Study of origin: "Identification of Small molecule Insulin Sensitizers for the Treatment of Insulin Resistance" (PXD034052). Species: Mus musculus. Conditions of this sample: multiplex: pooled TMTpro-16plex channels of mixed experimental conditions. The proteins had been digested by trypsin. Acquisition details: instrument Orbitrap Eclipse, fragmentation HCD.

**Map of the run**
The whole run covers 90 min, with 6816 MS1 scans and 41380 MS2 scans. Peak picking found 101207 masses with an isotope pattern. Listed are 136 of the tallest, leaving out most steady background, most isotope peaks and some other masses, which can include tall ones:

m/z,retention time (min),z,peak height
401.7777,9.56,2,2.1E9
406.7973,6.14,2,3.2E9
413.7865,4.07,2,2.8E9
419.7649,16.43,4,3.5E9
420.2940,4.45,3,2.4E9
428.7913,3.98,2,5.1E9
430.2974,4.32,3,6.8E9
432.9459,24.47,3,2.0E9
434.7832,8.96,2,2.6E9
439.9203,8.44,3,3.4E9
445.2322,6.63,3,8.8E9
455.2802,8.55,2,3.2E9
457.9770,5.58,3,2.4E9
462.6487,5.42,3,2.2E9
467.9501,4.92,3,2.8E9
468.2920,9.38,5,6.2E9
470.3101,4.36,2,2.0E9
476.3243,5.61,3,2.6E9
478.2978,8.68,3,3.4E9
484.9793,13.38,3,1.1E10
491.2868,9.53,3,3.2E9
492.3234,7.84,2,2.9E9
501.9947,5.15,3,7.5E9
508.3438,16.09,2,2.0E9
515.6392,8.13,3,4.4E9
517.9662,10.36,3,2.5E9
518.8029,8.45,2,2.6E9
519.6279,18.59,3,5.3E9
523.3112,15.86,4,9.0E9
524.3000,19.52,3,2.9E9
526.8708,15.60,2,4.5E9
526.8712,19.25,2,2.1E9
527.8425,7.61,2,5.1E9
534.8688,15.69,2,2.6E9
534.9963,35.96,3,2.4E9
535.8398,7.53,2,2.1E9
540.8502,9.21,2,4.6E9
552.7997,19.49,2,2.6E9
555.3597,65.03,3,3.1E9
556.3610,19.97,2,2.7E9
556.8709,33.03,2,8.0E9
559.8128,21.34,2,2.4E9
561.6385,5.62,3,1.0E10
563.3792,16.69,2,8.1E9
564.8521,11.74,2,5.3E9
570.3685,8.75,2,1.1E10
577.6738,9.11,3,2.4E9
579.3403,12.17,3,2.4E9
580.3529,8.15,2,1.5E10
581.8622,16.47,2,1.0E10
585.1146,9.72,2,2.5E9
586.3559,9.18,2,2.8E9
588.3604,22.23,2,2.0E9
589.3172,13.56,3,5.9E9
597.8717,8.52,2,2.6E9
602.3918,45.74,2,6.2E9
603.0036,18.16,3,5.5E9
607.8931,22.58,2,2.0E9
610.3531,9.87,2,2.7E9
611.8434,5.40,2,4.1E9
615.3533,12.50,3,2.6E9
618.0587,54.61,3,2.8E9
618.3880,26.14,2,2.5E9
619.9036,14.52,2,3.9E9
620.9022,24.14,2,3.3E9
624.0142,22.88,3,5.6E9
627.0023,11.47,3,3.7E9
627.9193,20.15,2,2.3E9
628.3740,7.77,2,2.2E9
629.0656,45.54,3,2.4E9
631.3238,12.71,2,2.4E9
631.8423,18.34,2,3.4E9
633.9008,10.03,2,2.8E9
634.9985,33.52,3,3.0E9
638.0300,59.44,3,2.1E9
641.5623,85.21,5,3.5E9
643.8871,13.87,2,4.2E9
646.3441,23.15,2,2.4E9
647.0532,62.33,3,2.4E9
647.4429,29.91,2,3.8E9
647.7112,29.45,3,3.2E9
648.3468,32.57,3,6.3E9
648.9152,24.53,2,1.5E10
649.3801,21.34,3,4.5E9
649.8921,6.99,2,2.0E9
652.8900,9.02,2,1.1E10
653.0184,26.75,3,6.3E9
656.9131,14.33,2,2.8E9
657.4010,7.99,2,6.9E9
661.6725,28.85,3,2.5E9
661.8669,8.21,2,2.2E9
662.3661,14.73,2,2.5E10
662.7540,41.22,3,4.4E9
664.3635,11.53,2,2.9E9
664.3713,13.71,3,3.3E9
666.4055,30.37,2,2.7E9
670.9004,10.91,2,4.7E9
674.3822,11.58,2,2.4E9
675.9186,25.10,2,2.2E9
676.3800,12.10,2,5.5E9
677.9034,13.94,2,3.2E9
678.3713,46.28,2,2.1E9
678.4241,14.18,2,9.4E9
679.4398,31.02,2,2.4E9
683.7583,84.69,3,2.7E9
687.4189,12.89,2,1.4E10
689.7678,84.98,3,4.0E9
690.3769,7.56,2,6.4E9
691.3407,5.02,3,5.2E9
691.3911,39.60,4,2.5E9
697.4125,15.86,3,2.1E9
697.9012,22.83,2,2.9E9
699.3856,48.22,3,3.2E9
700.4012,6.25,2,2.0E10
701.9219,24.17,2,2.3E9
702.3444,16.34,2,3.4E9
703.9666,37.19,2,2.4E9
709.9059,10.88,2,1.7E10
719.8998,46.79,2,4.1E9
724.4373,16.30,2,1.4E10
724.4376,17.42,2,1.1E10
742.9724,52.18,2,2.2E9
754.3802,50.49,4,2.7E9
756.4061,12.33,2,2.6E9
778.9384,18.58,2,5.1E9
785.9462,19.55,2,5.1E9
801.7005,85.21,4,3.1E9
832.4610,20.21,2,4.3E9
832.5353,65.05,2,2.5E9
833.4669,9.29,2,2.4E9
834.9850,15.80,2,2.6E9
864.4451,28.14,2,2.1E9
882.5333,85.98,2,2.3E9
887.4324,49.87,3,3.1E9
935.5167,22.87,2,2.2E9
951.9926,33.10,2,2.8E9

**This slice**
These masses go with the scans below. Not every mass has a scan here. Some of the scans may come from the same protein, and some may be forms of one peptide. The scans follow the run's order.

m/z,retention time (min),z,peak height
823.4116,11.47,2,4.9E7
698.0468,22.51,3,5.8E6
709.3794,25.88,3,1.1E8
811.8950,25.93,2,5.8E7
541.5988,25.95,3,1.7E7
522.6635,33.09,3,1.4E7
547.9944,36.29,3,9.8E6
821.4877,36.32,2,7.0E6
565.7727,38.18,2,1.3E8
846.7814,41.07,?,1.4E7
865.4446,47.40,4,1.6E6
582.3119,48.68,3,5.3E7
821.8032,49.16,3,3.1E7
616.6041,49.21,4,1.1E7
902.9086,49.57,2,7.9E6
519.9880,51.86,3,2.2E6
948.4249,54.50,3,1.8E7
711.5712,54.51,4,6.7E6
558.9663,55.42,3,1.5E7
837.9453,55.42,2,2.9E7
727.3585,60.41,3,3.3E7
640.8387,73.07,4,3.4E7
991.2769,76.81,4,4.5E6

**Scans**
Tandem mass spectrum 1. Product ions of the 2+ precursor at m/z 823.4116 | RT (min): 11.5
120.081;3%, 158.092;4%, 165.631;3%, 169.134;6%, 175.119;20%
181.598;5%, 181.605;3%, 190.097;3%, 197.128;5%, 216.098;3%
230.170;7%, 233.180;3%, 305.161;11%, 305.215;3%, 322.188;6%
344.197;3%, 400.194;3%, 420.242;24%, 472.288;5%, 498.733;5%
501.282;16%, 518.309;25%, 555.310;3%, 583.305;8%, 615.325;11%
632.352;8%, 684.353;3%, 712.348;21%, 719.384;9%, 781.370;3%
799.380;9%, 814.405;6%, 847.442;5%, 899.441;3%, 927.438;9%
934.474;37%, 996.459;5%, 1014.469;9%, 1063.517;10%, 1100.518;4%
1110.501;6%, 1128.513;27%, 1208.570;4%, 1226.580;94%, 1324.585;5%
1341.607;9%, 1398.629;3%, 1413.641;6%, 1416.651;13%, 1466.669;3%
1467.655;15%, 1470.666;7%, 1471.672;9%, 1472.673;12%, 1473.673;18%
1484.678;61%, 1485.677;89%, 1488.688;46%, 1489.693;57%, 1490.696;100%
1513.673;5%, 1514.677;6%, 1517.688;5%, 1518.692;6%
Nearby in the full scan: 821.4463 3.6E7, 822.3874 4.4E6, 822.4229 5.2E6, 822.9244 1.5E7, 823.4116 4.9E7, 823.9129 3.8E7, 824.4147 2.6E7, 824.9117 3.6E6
Proposed peptides:
  (+304.21)-DYESQSNPVFR (firm)
Protein: Chloride channel CLIC-like protein 1 (Clcc1, Q99LI2)
Ion assignments:
120.081,immonium F
158.092,y1-NH3+
169.134,internal-PV-CO
175.119,y1+
197.128,internal-PV
216.098,internal-SQ
305.161,y2-NH3+
305.215,tag ion
322.188,y2+
344.197,internal-PVF
420.242,b1+
501.282,y4-NH3+
518.309,y4+
555.310,a2+
583.305,b2+
615.325,y5-NH3+
632.352,y5+
684.353,a3+
712.348,b3+
719.384,y6+
781.370,b4-H2O+
799.380,b4+
814.405,prec-H2O++
847.442,y7+
899.441,a5+
927.438,b5+
934.474,y8+
996.459,b6-H2O+
1014.469,b6+
1063.517,y9+
1100.518,a7+
1110.501,b7-H2O+
1128.513,b7+
1208.570,y10-H2O+
1226.580,y10+

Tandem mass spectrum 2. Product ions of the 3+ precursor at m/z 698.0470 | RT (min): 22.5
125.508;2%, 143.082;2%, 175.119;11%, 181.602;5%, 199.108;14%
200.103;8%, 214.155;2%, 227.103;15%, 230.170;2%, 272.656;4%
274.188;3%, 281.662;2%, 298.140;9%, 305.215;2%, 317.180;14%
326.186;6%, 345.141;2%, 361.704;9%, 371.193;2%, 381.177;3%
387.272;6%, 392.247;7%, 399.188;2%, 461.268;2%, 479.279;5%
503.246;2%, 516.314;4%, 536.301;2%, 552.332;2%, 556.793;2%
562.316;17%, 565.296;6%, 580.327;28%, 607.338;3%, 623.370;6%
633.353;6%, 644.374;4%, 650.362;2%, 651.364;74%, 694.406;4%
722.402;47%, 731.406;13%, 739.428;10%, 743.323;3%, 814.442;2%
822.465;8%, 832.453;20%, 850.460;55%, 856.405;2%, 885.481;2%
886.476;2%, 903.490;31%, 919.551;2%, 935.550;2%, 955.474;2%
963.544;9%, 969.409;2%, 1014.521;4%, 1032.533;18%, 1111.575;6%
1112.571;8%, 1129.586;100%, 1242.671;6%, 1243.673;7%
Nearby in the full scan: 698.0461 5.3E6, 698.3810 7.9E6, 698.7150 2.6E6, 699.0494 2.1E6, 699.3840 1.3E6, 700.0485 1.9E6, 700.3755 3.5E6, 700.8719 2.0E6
Proposed peptides:
  (+304.21)-SSTAAQLPEATSQELVR (firm)
Protein: Scaffold attachment factor B1 (Safb, D3YXK2) (or a close relative)
Ion assignments:
143.082,internal-AA
175.119,y1+
199.108,internal-PE-CO
200.103,internal-AQ
227.103,internal-PE
274.188,y2+
298.140,internal-PEA
305.215,tag ion
345.141,internal-SQE
371.193,internal-QEL
387.272,y3+
392.247,b1+
399.188,internal-PEAT
461.268,b2-H2O+
479.279,b2+
516.314,y4+
552.332,a3+
562.316,b3-H2O+
565.296,y10++
580.327,b3+
623.370,a4+
633.353,b4-H2O+
644.374,y5+
651.364,b4+
694.406,a5+
722.402,b5+
731.406,y6+
814.442,y7-H2O+
822.465,a6+
832.453,y7+
850.460,b6+
885.481,y8-H2O+
903.490,y8+
935.550,a7+
963.544,b7+
1014.521,y9-H2O+
1032.533,y9+
1111.575,y10-H2O+
1129.586,y10+
1242.671,y11+
1243.673,y11+ iso1

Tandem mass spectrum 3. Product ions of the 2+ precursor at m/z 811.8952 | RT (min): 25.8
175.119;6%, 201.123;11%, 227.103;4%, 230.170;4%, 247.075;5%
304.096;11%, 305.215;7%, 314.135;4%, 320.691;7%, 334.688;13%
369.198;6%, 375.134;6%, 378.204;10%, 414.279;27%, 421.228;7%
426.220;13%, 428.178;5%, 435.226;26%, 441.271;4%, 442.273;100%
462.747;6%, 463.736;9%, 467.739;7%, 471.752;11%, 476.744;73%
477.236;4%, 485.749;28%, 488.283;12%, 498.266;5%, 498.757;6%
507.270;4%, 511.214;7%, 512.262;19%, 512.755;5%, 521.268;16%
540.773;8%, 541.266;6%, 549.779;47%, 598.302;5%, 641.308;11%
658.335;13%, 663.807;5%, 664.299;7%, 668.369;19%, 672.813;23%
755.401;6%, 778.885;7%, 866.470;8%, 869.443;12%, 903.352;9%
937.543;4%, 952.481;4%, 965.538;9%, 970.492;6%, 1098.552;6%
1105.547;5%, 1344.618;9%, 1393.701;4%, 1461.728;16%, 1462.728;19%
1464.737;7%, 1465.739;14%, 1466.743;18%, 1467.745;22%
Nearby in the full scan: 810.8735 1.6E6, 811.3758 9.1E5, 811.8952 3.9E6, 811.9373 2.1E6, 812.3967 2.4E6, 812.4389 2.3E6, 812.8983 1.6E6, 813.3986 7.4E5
Proposed peptides:
  (+304.21)-HPESNTAGMDIF (firm)
Protein: Chloride intracellular channel protein 4 (Clic4, Q9QYB1)
Ion assignments:
227.103,internal-PE
247.075,internal-MD
304.096,internal-GMD
305.215,tag ion
314.135,internal-PES
375.134,internal-AGMD
414.279,a1+
428.178,internal-PESN
442.273,b1+
476.744,b6-H2O++
477.236,b6-NH3++
485.749,b6++
512.262,b7-H2O++
512.755,b7-NH3++
521.268,b7++
540.773,b8-H2O++
541.266,b8-NH3++
549.779,b8++
663.807,b10-H2O++
664.299,b10-NH3++
668.369,b3+
672.813,b10++
755.401,b4+
869.443,b5+
952.481,b6-H2O+
970.492,b6+
1098.552,b8+
1344.618,b10+

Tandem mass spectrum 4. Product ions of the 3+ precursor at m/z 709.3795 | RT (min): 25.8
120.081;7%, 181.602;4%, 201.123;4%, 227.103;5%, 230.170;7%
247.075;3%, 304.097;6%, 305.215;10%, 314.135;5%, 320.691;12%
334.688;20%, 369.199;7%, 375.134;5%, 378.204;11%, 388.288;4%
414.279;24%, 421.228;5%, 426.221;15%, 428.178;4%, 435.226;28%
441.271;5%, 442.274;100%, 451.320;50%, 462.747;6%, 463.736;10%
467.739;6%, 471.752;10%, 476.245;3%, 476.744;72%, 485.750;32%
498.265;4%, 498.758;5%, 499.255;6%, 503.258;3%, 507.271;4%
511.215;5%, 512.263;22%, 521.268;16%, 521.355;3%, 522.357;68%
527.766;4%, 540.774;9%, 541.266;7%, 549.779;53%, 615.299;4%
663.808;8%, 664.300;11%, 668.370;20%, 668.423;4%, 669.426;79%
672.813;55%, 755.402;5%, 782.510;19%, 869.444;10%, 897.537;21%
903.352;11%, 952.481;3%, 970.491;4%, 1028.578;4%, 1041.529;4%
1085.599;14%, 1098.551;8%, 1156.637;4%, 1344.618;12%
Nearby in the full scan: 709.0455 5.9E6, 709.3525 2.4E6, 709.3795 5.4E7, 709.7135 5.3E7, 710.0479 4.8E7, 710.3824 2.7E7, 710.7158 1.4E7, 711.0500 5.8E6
Relative to scan 3, the neutral mass is about 503.34 Da heavier. The peaks in common include that scan's b5+, b6+, b6++, b7++, b8+, b8++, b10+ and b10++.
Proposed peptides:
  (+304.21)-HPESNTAGMDIFAK(+304.21) (firm)
Protein: Chloride intracellular channel protein 4 (Clic4, Q9QYB1)
Ion assignments:
120.081,immonium F
227.103,internal-PE
247.075,internal-MD
304.097,internal-GMD
305.215,tag ion
314.135,internal-PES
334.688,b3++
369.199,b4-H2O++
375.134,internal-AGMD
378.204,b4++
414.279,a1+
426.221,b5-H2O++
428.178,internal-PESN
435.226,b5++
442.274,b1+
451.320,y1+
476.744,b6-H2O++
485.750,b6++
512.263,b7-H2O++
521.268,b7++
522.357,y2+
540.774,b8-H2O++
541.266,b8-NH3++
549.779,b8++
615.299,b9++
663.808,b10-H2O++
664.300,b10-NH3++
668.370,b3+
669.426,y3+
672.813,b10++
755.402,b4+
782.510,y4+
869.444,b5+
897.537,y5+
952.481,b6-H2O+
970.491,b6+
1028.578,y6+
1041.529,b7+
1085.599,y7+
1098.551,b8+
1156.637,y8+
1344.618,b10+

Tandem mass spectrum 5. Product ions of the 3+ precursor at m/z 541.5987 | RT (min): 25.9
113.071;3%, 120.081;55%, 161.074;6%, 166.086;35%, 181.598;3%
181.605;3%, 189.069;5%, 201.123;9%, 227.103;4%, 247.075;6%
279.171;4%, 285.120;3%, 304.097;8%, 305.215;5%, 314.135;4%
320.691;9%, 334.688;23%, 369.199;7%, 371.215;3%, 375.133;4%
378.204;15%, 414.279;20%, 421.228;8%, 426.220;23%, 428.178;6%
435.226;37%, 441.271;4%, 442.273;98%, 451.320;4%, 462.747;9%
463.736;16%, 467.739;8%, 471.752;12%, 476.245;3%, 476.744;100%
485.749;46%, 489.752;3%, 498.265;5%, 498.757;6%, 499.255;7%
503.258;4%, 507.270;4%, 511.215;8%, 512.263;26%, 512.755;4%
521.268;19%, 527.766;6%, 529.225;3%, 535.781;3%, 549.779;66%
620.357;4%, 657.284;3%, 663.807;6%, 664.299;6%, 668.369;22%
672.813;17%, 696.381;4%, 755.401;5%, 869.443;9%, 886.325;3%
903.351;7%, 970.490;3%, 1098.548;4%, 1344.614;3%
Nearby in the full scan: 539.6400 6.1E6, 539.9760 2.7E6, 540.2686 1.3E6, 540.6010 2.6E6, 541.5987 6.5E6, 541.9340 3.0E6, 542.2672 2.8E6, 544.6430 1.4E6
Same neutral mass as scan 3, at another charge and at about the same time. Shared peaks include that scan's b5+, b6+, b6++, b7++, b8+, b8++, b10+ and b10++.
Proposed peptides:
  (+304.21)-HPESNTAGMDIF (firm)
Protein: Chloride intracellular channel protein 4 (Clic4, Q9QYB1)
Ion assignments:
120.081,immonium F
161.074,internal-GM-CO
166.086,y1+
189.069,internal-GM
227.103,internal-PE
247.075,internal-MD
279.171,y2+
304.097,internal-GMD
305.215,tag ion
314.135,internal-PES
334.688,b3++
369.199,b4-H2O++
375.133,internal-AGMD
378.204,b4++
414.279,a1+
426.220,b5-H2O++
428.178,internal-PESN
435.226,b5++
442.273,b1+
476.744,b6-H2O++
485.749,b6++
512.263,b7-H2O++
512.755,b7-NH3++
521.268,b7++
529.225,internal-PESNT
549.779,b8++
663.807,b10-H2O++
664.299,b10-NH3++
668.369,b3+
672.813,b10++
755.401,b4+
869.443,b5+
970.490,b6+
1098.548,b8+
1344.614,b10+

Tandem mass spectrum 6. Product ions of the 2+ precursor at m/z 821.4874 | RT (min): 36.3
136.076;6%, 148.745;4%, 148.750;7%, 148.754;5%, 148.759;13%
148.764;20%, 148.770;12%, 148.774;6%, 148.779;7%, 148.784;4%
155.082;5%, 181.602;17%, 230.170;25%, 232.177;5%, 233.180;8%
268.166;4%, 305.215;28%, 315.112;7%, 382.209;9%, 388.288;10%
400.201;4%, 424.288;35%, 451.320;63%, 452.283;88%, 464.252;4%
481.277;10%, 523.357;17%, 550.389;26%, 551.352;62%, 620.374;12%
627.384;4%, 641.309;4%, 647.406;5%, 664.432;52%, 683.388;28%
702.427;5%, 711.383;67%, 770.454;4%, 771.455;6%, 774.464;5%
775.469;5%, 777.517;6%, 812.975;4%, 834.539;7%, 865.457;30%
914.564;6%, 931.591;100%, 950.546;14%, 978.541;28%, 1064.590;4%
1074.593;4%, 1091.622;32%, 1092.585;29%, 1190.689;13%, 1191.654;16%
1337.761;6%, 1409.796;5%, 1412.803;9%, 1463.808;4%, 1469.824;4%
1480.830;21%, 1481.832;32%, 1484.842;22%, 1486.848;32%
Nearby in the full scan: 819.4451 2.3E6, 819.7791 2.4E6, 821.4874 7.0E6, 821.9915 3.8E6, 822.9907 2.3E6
Proposed peptides:
  (+304.21)-FVC(+57.02)PGINVK(+304.21) (firm)
Protein: Glucocorticoid modulatory element-binding protein 1 (Gmeb1, Q9JL60) (or a close relative)
Ion assignments:
155.082,internal-PG
268.166,internal-PGI
305.215,tag ion
315.112,internal-C(+57.02)PG
382.209,internal-PGIN
424.288,a1+
451.320,y1+
452.283,b1+
481.277,internal-PGINV
523.357,a2+
550.389,y2+
551.352,b2+
647.406,y3-NH3+
664.432,y3+
683.388,a3+
711.383,b3+
777.517,y4+
812.975,prec-NH3++
834.539,y5+
865.457,b5+
914.564,y6-NH3+
931.591,y6+
950.546,a6+
978.541,b6+
1064.590,a7+
1091.622,y7+
1092.585,b7+
1190.689,y8+
1191.654,b8+

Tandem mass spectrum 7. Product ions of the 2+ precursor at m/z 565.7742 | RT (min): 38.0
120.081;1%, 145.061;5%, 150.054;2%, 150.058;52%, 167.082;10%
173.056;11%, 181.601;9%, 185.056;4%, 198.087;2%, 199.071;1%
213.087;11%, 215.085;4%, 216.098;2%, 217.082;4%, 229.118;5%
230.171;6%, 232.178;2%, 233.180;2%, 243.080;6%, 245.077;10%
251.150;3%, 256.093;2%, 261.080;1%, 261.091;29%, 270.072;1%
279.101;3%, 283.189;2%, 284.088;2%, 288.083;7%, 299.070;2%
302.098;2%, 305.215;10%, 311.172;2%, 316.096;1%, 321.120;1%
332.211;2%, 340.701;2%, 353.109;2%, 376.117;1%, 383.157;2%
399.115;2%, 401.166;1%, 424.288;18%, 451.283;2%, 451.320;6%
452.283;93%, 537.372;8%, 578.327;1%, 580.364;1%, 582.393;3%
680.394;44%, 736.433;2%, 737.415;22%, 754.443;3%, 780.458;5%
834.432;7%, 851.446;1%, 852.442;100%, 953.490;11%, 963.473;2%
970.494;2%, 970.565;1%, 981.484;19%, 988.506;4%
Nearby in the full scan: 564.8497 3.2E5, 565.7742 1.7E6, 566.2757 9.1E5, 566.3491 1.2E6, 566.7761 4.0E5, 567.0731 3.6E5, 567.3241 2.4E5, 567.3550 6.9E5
Proposed peptides:
  (+304.21)-FLDGDEM (good)
Protein: Chloride intracellular channel protein 4 (Clic4, Q9QYB1)
Ion assignments:
120.081,immonium F
145.061,internal-DG-CO
150.058,y1+
173.056,internal-DG
217.082,internal-DE-CO
229.118,internal-LD
245.077,internal-DE
261.091,y2-H2O+
279.101,y2+
284.088,internal-GDE-H2O
288.083,internal-DGD
302.098,internal-GDE
305.215,tag ion
376.117,y3-H2O+
401.166,internal-LDGD
424.288,a1+
452.283,b1+
537.372,a2+
680.394,b3+
737.415,b4+
834.432,b5-H2O+
852.442,b5+
953.490,a6+
963.473,b6-H2O+
981.484,b6+

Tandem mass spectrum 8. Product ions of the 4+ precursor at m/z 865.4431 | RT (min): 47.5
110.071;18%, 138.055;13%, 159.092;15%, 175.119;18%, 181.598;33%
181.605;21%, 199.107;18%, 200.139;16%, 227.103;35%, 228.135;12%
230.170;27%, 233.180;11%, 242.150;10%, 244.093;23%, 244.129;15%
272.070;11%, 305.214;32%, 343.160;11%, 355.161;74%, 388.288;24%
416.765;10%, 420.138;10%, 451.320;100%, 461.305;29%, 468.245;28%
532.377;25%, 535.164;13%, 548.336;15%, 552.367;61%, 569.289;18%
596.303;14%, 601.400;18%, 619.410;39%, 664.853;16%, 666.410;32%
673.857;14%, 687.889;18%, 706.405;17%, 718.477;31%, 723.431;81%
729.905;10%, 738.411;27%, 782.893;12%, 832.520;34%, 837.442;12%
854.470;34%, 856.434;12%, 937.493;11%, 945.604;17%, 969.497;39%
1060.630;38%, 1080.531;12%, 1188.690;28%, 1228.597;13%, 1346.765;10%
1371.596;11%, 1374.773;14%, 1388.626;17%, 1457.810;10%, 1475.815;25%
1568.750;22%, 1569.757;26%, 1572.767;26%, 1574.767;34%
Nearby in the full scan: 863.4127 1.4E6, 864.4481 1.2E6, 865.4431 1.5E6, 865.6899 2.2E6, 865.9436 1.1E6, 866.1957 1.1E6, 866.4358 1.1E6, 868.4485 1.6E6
Proposed peptides:
  VK(+304.21)SVNLDQWTPEQIQC(+57.02)MQDMGNTK(+304.21) (good)
Protein: Stromal membrane-associated protein 1 (Smap1, Q91VZ6)
Ion assignments:
159.092,immonium W
199.107,internal-TP
200.139,internal-NL-CO
227.103,internal-PE
228.135,internal-NL
242.150,internal-QI
244.093,internal-DQ
305.214,tag ion
343.160,internal-NLD
355.161,internal-PEQ
416.765,b5++
420.138,internal-QC(+57.02)M
451.320,y1+
468.245,internal-PEQI
532.377,b2+
535.164,internal-C(+57.02)MQD
552.367,y2+
596.303,internal-PEQIQ
601.400,b3-H2O+
619.410,b3+
666.410,y3+
687.889,b9++
706.405,y4-NH3+
718.477,b4+
723.431,y4+
729.905,b10-NH3++
738.411,b10++
832.520,b5+
837.442,y5-NH3+
854.470,y5+
945.604,b6+
969.497,y6+
1060.630,b7+
1080.531,y7-NH3+
1188.690,b8+
1228.597,y8+
1346.765,a9+
1371.596,y9-NH3+
1374.773,b9+
1388.626,y9+
1457.810,b10-H2O+
1475.815,b10+

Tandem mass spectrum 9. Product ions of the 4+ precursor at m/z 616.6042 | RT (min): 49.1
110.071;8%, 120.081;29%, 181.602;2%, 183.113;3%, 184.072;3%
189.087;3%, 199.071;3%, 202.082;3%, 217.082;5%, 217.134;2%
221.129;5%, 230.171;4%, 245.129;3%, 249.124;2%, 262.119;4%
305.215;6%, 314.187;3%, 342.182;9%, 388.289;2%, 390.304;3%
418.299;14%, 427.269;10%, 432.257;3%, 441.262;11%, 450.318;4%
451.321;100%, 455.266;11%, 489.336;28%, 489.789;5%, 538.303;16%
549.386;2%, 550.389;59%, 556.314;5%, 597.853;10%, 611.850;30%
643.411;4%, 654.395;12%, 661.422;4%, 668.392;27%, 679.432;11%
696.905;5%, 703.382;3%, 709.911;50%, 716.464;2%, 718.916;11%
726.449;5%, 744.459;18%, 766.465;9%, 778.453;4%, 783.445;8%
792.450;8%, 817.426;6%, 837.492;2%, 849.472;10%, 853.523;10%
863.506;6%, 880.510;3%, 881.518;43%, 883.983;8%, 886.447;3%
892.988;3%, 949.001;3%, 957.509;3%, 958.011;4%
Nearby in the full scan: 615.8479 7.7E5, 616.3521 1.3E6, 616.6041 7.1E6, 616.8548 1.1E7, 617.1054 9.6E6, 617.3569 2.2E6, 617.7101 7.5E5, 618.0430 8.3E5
Proposed peptides:
  (+304.21)-LAPGTHPPFITFNSEVK(+304.21) (firm)
Protein: Chloride intracellular channel protein 4 (Clic4, Q9QYB1)
Ion assignments:
110.071,immonium H
120.081,immonium F
184.072,internal-NS-H2O
189.087,internal-SE-CO
199.071,internal-SE-H2O
202.082,internal-NS
217.082,internal-SE
217.134,internal-PF-CO
221.129,internal-TF-CO
245.129,internal-PF
249.124,internal-TF
262.119,internal-FN
305.215,tag ion
342.182,internal-PPF
390.304,a1+
418.299,b1+
432.257,b6-H2O++
441.262,b6++
451.321,y1+
455.266,internal-PPFI
489.336,b2+
489.789,b7++
550.389,y2+
556.314,internal-PPFIT
611.850,b9++
643.411,b4+
661.422,y3-H2O+
668.392,b10++
679.432,y3+
703.382,internal-PPFITF
709.911,b11-H2O++
716.464,a5+
718.916,b11++
726.449,b5-H2O+
744.459,b5+
766.465,y4+
783.445,b12-H2O++
792.450,b12++
849.472,b13++
853.523,a6+
863.506,b6-H2O+
880.510,y5+
881.518,b6+
883.983,b14-H2O++
892.988,b14++
949.001,b15-NH3++
957.509,b15++
958.011,b15++ iso1

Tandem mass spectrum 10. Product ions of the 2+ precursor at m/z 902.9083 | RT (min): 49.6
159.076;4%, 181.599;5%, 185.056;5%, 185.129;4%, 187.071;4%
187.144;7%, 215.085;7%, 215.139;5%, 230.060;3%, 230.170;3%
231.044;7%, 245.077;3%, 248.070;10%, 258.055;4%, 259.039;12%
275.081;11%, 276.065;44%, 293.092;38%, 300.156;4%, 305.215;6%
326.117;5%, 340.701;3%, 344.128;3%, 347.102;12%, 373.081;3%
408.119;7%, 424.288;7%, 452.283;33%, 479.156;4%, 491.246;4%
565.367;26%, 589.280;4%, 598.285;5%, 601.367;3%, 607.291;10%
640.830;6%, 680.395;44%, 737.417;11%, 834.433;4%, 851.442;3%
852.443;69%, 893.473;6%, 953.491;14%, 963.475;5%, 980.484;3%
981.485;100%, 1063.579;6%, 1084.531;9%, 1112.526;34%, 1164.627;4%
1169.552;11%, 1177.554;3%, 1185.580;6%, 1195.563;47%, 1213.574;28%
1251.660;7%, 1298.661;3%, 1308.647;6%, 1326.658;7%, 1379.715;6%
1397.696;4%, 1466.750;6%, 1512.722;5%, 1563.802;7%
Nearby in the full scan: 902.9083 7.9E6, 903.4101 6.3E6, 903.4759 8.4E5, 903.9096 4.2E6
Relative to scan 7, this peptide measures about 674.27 Da heavier. The peaks in common include scan 7's b1+, b3+, b4+, b5+ and b6+.
Proposed peptides:
  (+304.21)-FLDGDEMTLADC(+57.02)N (firm)
Protein: Chloride intracellular channel protein 4 (Clic4, Q9QYB1)
Ion assignments:
159.076,internal-AD-CO
185.129,internal-LA
187.071,internal-AD
187.144,internal-TL-CO
215.139,internal-TL
245.077,internal-DE
275.081,y2-H2O+
276.065,y2-NH3+
293.092,y2+
300.156,internal-LAD
305.215,tag ion
347.102,internal-ADC(+57.02)
408.119,y3+
424.288,a1+
452.283,b1+
479.156,y4+
565.367,b2+
680.395,b3+
737.417,b4+
834.433,b5-H2O+
852.443,b5+
953.491,a6+
963.475,b6-H2O+
981.485,b6+
1084.531,a7+
1112.526,b7+
1185.580,a8+
1195.563,b8-H2O+
1213.574,b8+
1298.661,a9+
1308.647,b9-H2O+
1326.658,b9+
1397.696,b10+
1512.722,b11+

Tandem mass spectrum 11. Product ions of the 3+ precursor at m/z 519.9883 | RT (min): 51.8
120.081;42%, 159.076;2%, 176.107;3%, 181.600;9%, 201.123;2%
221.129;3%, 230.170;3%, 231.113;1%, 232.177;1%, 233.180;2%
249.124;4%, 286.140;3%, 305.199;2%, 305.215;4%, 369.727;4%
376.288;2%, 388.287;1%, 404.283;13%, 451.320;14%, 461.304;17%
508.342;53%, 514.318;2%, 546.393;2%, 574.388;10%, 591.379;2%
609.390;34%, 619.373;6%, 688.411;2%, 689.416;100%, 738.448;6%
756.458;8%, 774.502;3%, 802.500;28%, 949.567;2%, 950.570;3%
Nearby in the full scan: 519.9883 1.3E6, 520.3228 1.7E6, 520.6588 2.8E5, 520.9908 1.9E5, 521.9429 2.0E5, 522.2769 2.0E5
Proposed peptides:
  (+304.21)-VGIDIFTGK(+304.21) (firm)
Protein: Eukaryotic translation initiation factor 5A-1 (Eif5a, P63242) (or a close relative)
Ion assignments:
120.081,immonium F
159.076,internal-TG
221.129,internal-FT-CO
231.113,internal-FT-H2O
249.124,internal-FT
286.140,internal-GID
305.199,y3++
305.215,tag ion
369.727,y4-H2O++
376.288,a1+
404.283,b1+
451.320,y1+
461.304,b2+
508.342,y2+
514.318,prec-NH3+++
546.393,a3+
574.388,b3+
591.379,y3-H2O+
609.390,y3+
689.416,b4+
738.448,y4-H2O+
756.458,y4+
774.502,a5+
802.500,b5+
949.567,b6+
950.570,b6+ iso1

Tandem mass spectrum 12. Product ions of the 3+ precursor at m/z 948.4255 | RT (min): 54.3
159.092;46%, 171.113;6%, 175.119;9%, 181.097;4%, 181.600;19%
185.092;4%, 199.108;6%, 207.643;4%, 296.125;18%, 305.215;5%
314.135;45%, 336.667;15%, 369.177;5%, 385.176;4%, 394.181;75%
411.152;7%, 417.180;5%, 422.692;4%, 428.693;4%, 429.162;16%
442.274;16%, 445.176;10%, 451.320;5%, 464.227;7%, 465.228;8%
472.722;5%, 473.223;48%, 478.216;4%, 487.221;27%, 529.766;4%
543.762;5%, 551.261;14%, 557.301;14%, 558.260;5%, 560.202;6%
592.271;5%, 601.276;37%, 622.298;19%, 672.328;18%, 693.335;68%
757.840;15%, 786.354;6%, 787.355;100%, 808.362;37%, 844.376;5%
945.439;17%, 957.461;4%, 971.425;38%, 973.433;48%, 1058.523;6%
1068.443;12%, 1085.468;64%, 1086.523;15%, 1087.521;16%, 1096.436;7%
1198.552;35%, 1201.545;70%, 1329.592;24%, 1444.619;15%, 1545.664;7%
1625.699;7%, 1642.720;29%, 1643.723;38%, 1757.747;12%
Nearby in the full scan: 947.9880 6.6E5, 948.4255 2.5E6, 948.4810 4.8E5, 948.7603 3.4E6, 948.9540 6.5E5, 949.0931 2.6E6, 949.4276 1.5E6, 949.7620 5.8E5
Proposed peptides:
  (+304.21)-HDDDWIDPTDMLNYDAASGTMR (firm)
Protein: Chloride channel CLIC-like protein 1 (Clcc1, Q99LI2)
Ion assignments:
159.092,immonium W
171.113,internal-PT-CO
175.119,y1+
181.097,internal-PT-H2O
199.108,internal-PT
296.125,internal-DPT-H2O
305.215,tag ion
314.135,internal-DPT
336.667,b3++
385.176,b4-H2O++
394.181,b4++
429.162,internal-DPTD
442.274,b1+
445.176,internal-PTDM
464.227,y4+
478.216,b5-H2O++
487.221,b5++
543.762,b6++
551.261,y5+
557.301,b2+
558.260,internal-PTDML
592.271,b7-H2O++
601.276,b7++
622.298,y6+
672.328,b3+
693.335,y7+
757.840,b10++
787.355,b4+
808.362,y8+
945.439,a5+
971.425,y9+
973.433,b5+
1058.523,a6+
1068.443,y10-NH3+
1085.468,y10+
1086.523,b6+
1087.521,b6+ iso1
1198.552,y11+
1201.545,b7+
1329.592,y12+
1444.619,y13+
1545.664,y14+
1625.699,y15-NH3+
1642.720,y15+
1643.723,y15+ iso1
1757.747,y16+

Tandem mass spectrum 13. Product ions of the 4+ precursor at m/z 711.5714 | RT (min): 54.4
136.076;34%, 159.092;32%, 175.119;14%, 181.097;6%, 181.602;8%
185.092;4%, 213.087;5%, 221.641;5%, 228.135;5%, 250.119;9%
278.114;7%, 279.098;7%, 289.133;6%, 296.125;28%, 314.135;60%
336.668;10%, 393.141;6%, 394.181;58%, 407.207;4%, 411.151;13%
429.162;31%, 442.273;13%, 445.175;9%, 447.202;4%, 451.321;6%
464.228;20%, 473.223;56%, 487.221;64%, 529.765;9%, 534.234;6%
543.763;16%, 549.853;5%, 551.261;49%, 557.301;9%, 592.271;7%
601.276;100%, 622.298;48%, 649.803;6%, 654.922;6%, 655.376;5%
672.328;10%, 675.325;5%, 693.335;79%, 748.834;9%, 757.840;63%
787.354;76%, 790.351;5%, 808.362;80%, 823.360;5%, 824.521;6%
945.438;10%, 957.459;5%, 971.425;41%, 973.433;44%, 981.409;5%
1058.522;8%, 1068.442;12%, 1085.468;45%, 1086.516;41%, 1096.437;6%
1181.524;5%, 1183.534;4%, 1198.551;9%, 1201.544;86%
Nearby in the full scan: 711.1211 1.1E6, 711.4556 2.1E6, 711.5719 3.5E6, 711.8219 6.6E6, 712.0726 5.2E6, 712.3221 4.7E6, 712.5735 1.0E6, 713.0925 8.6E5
The same neutral mass as scan 12, in a different charge state and at about the same time. Shared peaks include scan 12's y4+, y5+, y6+, y7+, y8+, y9+, y10+ and y11+.
Proposed peptides:
  (+304.21)-HDDDWIDPTDMLNYDAASGTMR (firm)
Protein: Chloride channel CLIC-like protein 1 (Clcc1, Q99LI2)
Ion assignments:
136.076,immonium Y
159.092,immonium W
175.119,y1+
185.092,internal-DP-CO
213.087,internal-DP
221.641,b1++
228.135,internal-LN
250.119,internal-NY-CO
278.114,internal-NY
279.098,internal-YD
289.133,y2-NH3+
296.125,internal-DPT-H2O
314.135,internal-DPT
336.668,b3++
393.141,internal-NYD
394.181,b4++
407.207,y3+
429.162,internal-DPTD
442.273,b1+
445.175,internal-PTDM
447.202,y4-NH3+
464.228,y4+
487.221,b5++
534.234,y5-NH3+
543.763,b6++
551.261,y5+
557.301,b2+
592.271,b7-H2O++
601.276,b7++
622.298,y6+
649.803,b8++
672.328,b3+
675.325,y7-H2O+
693.335,y7+
748.834,b10-H2O++
757.840,b10++
787.354,b4+
790.351,y8-H2O+
808.362,y8+
823.360,b11++
945.438,a5+
971.425,y9+
973.433,b5+
1058.522,a6+
1068.442,y10-NH3+
1085.468,y10+
1086.516,b6+
1181.524,y11-NH3+
1183.534,b7-H2O+
1198.551,y11+
1201.544,b7+

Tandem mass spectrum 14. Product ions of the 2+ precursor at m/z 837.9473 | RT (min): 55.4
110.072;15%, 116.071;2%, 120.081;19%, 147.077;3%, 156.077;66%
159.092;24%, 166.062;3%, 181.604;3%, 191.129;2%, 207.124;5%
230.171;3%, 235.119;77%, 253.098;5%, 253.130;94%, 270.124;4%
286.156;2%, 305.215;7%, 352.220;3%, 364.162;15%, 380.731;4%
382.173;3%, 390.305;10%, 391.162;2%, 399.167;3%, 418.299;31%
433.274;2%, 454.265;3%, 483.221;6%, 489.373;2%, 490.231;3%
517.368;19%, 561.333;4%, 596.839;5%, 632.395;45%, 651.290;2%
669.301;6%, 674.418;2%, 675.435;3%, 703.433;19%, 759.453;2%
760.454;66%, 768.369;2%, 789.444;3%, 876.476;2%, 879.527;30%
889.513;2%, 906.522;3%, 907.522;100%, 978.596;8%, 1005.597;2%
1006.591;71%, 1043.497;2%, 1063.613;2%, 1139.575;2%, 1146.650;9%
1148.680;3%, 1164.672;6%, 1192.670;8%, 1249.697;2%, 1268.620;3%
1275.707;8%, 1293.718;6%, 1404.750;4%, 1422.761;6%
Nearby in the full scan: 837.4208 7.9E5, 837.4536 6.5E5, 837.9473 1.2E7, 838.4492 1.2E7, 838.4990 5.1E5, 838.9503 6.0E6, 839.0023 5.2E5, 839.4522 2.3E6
Proposed peptides:
  (+304.21)-LVDAGFVWTEPH (firm)
Protein: 60S ribosomal export protein NMD3 (Nmd3, Q99L48)
Ion assignments:
110.072,immonium H
120.081,immonium F
156.077,y1+
159.092,immonium W
235.119,y2-H2O+
253.130,y2+
286.156,internal-VW
305.215,tag ion
364.162,y3-H2O+
382.173,y3+
390.305,a1+
391.162,internal-DAGF
418.299,b1+
483.221,y4+
489.373,a2+
517.368,b2+
632.395,b3+
651.290,y5-H2O+
669.301,y5+
675.435,a4+
703.433,b4+
760.454,b5+
768.369,y6+
879.527,a6+
889.513,b6-H2O+
907.522,b6+
978.596,a7+
1006.591,b7+
1043.497,y9+
1164.672,a8+
1192.670,b8+
1275.707,b9-H2O+
1293.718,b9+
1404.750,b10-H2O+
1422.761,b10+

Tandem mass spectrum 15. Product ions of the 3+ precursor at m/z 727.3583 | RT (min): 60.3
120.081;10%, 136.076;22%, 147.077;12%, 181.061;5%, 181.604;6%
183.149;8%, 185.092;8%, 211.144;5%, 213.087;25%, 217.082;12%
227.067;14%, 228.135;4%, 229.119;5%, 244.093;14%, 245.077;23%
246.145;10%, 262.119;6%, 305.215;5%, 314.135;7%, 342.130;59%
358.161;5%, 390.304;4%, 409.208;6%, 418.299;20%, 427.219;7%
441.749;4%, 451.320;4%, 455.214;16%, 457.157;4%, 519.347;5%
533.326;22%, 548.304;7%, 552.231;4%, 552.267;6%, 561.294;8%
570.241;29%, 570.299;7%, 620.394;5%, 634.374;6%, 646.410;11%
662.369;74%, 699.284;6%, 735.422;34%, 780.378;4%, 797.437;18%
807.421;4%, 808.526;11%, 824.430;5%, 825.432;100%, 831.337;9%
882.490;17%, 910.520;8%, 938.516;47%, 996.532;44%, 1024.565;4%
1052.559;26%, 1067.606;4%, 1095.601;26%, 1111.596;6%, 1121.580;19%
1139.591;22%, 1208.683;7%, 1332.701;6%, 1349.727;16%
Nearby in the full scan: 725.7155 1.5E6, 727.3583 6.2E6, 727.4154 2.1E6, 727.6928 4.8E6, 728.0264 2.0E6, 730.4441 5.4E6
Proposed peptides:
  (+304.21)-LDEYLNSPLPDEIDEN (firm)
Protein: Chloride intracellular channel protein 4 (Clic4, Q9QYB1)
Ion assignments:
136.076,immonium Y
183.149,internal-PL-CO
185.092,internal-SP
211.144,internal-PL
213.087,internal-PD
228.135,internal-LN
229.119,internal-ID
244.093,y2-H2O+
245.077,y2-NH3+
305.215,tag ion
342.130,internal-PDE
358.161,internal-DEI
390.304,a1+
418.299,b1+
455.214,internal-LPDE
533.326,b2+
552.267,internal-PLPDE
570.241,internal-PDEID
634.374,a3+
662.369,b3+
699.284,internal-PDEIDE
797.437,a4+
807.421,b4-H2O+
825.432,b4+
831.337,y7+
910.520,a5+
938.516,b5+
1024.565,a6+
1052.559,b6+
1111.596,a7+
1121.580,b7-H2O+
1139.591,b7+
1332.701,b9-NH3+
1349.727,b9+

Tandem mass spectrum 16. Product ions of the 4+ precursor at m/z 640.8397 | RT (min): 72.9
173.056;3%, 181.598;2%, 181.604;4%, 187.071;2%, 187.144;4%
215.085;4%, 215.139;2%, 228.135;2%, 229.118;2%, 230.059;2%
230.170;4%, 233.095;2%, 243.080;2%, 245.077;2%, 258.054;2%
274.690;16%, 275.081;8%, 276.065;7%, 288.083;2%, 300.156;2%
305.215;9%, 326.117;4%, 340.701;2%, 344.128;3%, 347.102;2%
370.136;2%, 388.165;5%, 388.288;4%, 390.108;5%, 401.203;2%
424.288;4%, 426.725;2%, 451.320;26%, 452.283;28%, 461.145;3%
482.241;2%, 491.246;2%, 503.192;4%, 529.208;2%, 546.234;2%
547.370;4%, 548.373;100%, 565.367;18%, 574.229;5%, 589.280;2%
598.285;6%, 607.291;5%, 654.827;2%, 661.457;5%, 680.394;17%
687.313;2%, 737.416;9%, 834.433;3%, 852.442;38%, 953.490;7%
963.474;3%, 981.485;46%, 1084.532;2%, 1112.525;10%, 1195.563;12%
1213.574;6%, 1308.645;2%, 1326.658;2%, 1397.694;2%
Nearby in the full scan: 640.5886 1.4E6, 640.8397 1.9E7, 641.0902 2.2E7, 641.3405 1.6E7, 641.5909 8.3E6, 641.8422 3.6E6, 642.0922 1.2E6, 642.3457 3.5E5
Against scan 10, the neutral mass is about 755.53 Da heavier. Shared peaks include that scan's b3+, b4+, b5+, b6+, b7+, b8+, b9+ and b10+.
Proposed peptides:
  (+304.21)-FLDGDEMTLADC(+57.02)NLLPK(+304.21) (firm)
Protein: Chloride intracellular channel protein 4 (Clic4, Q9QYB1)
Ion assignments:
173.056,internal-DG
187.071,internal-AD
187.144,internal-TL-CO
215.085,internal-MT-H2O
215.139,internal-TL
228.135,internal-NL
229.118,internal-LD
233.095,internal-MT
245.077,internal-DE
274.690,y2++
275.081,internal-C(+57.02)N
276.065,internal-DC(+57.02)
288.083,internal-DGD
300.156,internal-LAD
305.215,tag ion
347.102,internal-ADC(+57.02)
388.165,internal-C(+57.02)NL
390.108,internal-DC(+57.02)N
401.203,internal-TLAD
424.288,a1+
451.320,y1+
452.283,b1+
461.145,internal-ADC(+57.02)N
503.192,internal-DC(+57.02)NL
548.373,y2+
565.367,b2+
661.457,y3+
680.394,b3+
737.416,b4+
834.433,b5-H2O+
852.442,b5+
953.490,a6+
963.474,b6-H2O+
981.485,b6+
1084.532,a7+
1112.525,b7+
1195.563,b8-H2O+
1213.574,b8+
1308.645,b9-H2O+
1326.658,b9+
1397.694,b10+

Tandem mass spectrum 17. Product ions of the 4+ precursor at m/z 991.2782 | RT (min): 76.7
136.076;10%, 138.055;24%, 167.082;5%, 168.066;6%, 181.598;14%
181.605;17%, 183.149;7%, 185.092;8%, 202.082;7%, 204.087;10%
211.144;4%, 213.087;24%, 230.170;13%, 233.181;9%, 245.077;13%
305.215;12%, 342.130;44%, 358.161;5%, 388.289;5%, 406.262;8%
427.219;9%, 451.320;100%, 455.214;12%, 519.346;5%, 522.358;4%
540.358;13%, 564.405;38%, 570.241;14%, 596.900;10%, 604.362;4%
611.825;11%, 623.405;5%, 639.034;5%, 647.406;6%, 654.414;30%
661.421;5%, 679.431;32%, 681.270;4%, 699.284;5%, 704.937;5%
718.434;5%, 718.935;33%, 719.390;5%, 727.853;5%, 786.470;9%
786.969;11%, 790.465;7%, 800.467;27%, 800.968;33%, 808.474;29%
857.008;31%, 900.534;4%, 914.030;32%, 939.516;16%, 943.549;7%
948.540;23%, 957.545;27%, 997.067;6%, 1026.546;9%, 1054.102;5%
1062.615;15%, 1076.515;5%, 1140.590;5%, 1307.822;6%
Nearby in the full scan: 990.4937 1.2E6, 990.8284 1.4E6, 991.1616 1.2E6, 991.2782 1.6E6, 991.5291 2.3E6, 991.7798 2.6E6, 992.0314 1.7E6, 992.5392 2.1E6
Proposed peptides:
  (+304.21)-TLQK(+304.21)LDEYLNSPLPDEIDENSMEDIK(+304.21) (firm)
Protein: Chloride intracellular channel protein 4 (Clic4, Q9QYB1)
Ion assignments:
136.076,immonium Y
167.082,internal-SP-H2O
183.149,internal-PL-CO
185.092,internal-SP
202.082,internal-NS
211.144,internal-PL
213.087,internal-PD
245.077,internal-DE
305.215,tag ion
342.130,internal-PDE
358.161,internal-LDE
406.262,b1+
451.320,y1+
455.214,internal-LPDE
519.346,b2+
540.358,b4++
564.405,y2+
570.241,internal-PDEID
596.900,b5++
647.406,b3+
654.414,b6++
661.421,y3-H2O+
679.431,y3+
699.284,internal-PDEIDE
718.935,b7++
790.465,y4-H2O+
800.467,b8++
800.968,b8++ iso1
808.474,y4+
857.008,b9++
914.030,b10++
939.516,y5+
948.540,b11-H2O++
957.545,b11++
997.067,b12-H2O++
1026.546,y6+
1054.102,b13-NH3++
1062.615,b13++
1140.590,y7+
1307.822,b6+

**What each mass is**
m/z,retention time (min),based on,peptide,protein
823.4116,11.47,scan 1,(+304.21)-DYESQSNPVFR,Clcc1
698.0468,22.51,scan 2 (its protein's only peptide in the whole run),(+304.21)-SSTAAQLPEATSQELVR,Safb (or a close relative) (rests on one peptide)
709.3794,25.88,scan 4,(+304.21)-HPESNTAGMDIFAK(+304.21),Clic4
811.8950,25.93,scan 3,(+304.21)-HPESNTAGMDIF,Clic4
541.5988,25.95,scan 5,(+304.21)-HPESNTAGMDIF,Clic4
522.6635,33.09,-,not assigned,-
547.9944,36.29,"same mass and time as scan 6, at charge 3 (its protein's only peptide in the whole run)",(+304.21)-FVC(+57.02)PGINVK(+304.21),Gmeb1 (or a close relative) (rests on one peptide)
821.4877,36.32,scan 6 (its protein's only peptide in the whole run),(+304.21)-FVC(+57.02)PGINVK(+304.21),Gmeb1 (or a close relative) (rests on one peptide)
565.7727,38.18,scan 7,(+304.21)-FLDGDEM,Clic4
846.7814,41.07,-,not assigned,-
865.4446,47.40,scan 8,VK(+304.21)SVNLDQWTPEQIQC(+57.02)MQDMGNTK(+304.21),Smap1
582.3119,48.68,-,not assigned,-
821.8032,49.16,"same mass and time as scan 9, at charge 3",(+304.21)-LAPGTHPPFITFNSEVK(+304.21),Clic4
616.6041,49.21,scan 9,(+304.21)-LAPGTHPPFITFNSEVK(+304.21),Clic4
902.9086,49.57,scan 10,(+304.21)-FLDGDEMTLADC(+57.02)N,Clic4
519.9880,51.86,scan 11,(+304.21)-VGIDIFTGK(+304.21),Eif5a (or a close relative)
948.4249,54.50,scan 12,(+304.21)-HDDDWIDPTDMLNYDAASGTMR,Clcc1
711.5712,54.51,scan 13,(+304.21)-HDDDWIDPTDMLNYDAASGTMR,Clcc1
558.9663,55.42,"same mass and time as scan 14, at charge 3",(+304.21)-LVDAGFVWTEPH,Nmd3
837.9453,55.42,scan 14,(+304.21)-LVDAGFVWTEPH,Nmd3
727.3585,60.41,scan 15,(+304.21)-LDEYLNSPLPDEIDEN,Clic4
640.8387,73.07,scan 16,(+304.21)-FLDGDEMTLADC(+57.02)NLLPK(+304.21),Clic4
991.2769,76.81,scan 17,(+304.21)-TLQK(+304.21)LDEYLNSPLPDEIDENSMEDIK(+304.21),Clic4

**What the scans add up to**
- Scans 1, 12 and 13: 2 peptides of Chloride channel CLIC-like protein 1 (Clcc1, Q99LI2). These scans cover residues 19-40 and 88-98 of its 539 residues.
- Scans 3, 4, 5, 7, 9, 10, 15, 16 and 17: 8 peptides of Chloride intracellular channel protein 4 (Clic4, Q9QYB1). These scans cover residues 69-85, 111-124, 147-172 and 178-194 of its 253 residues.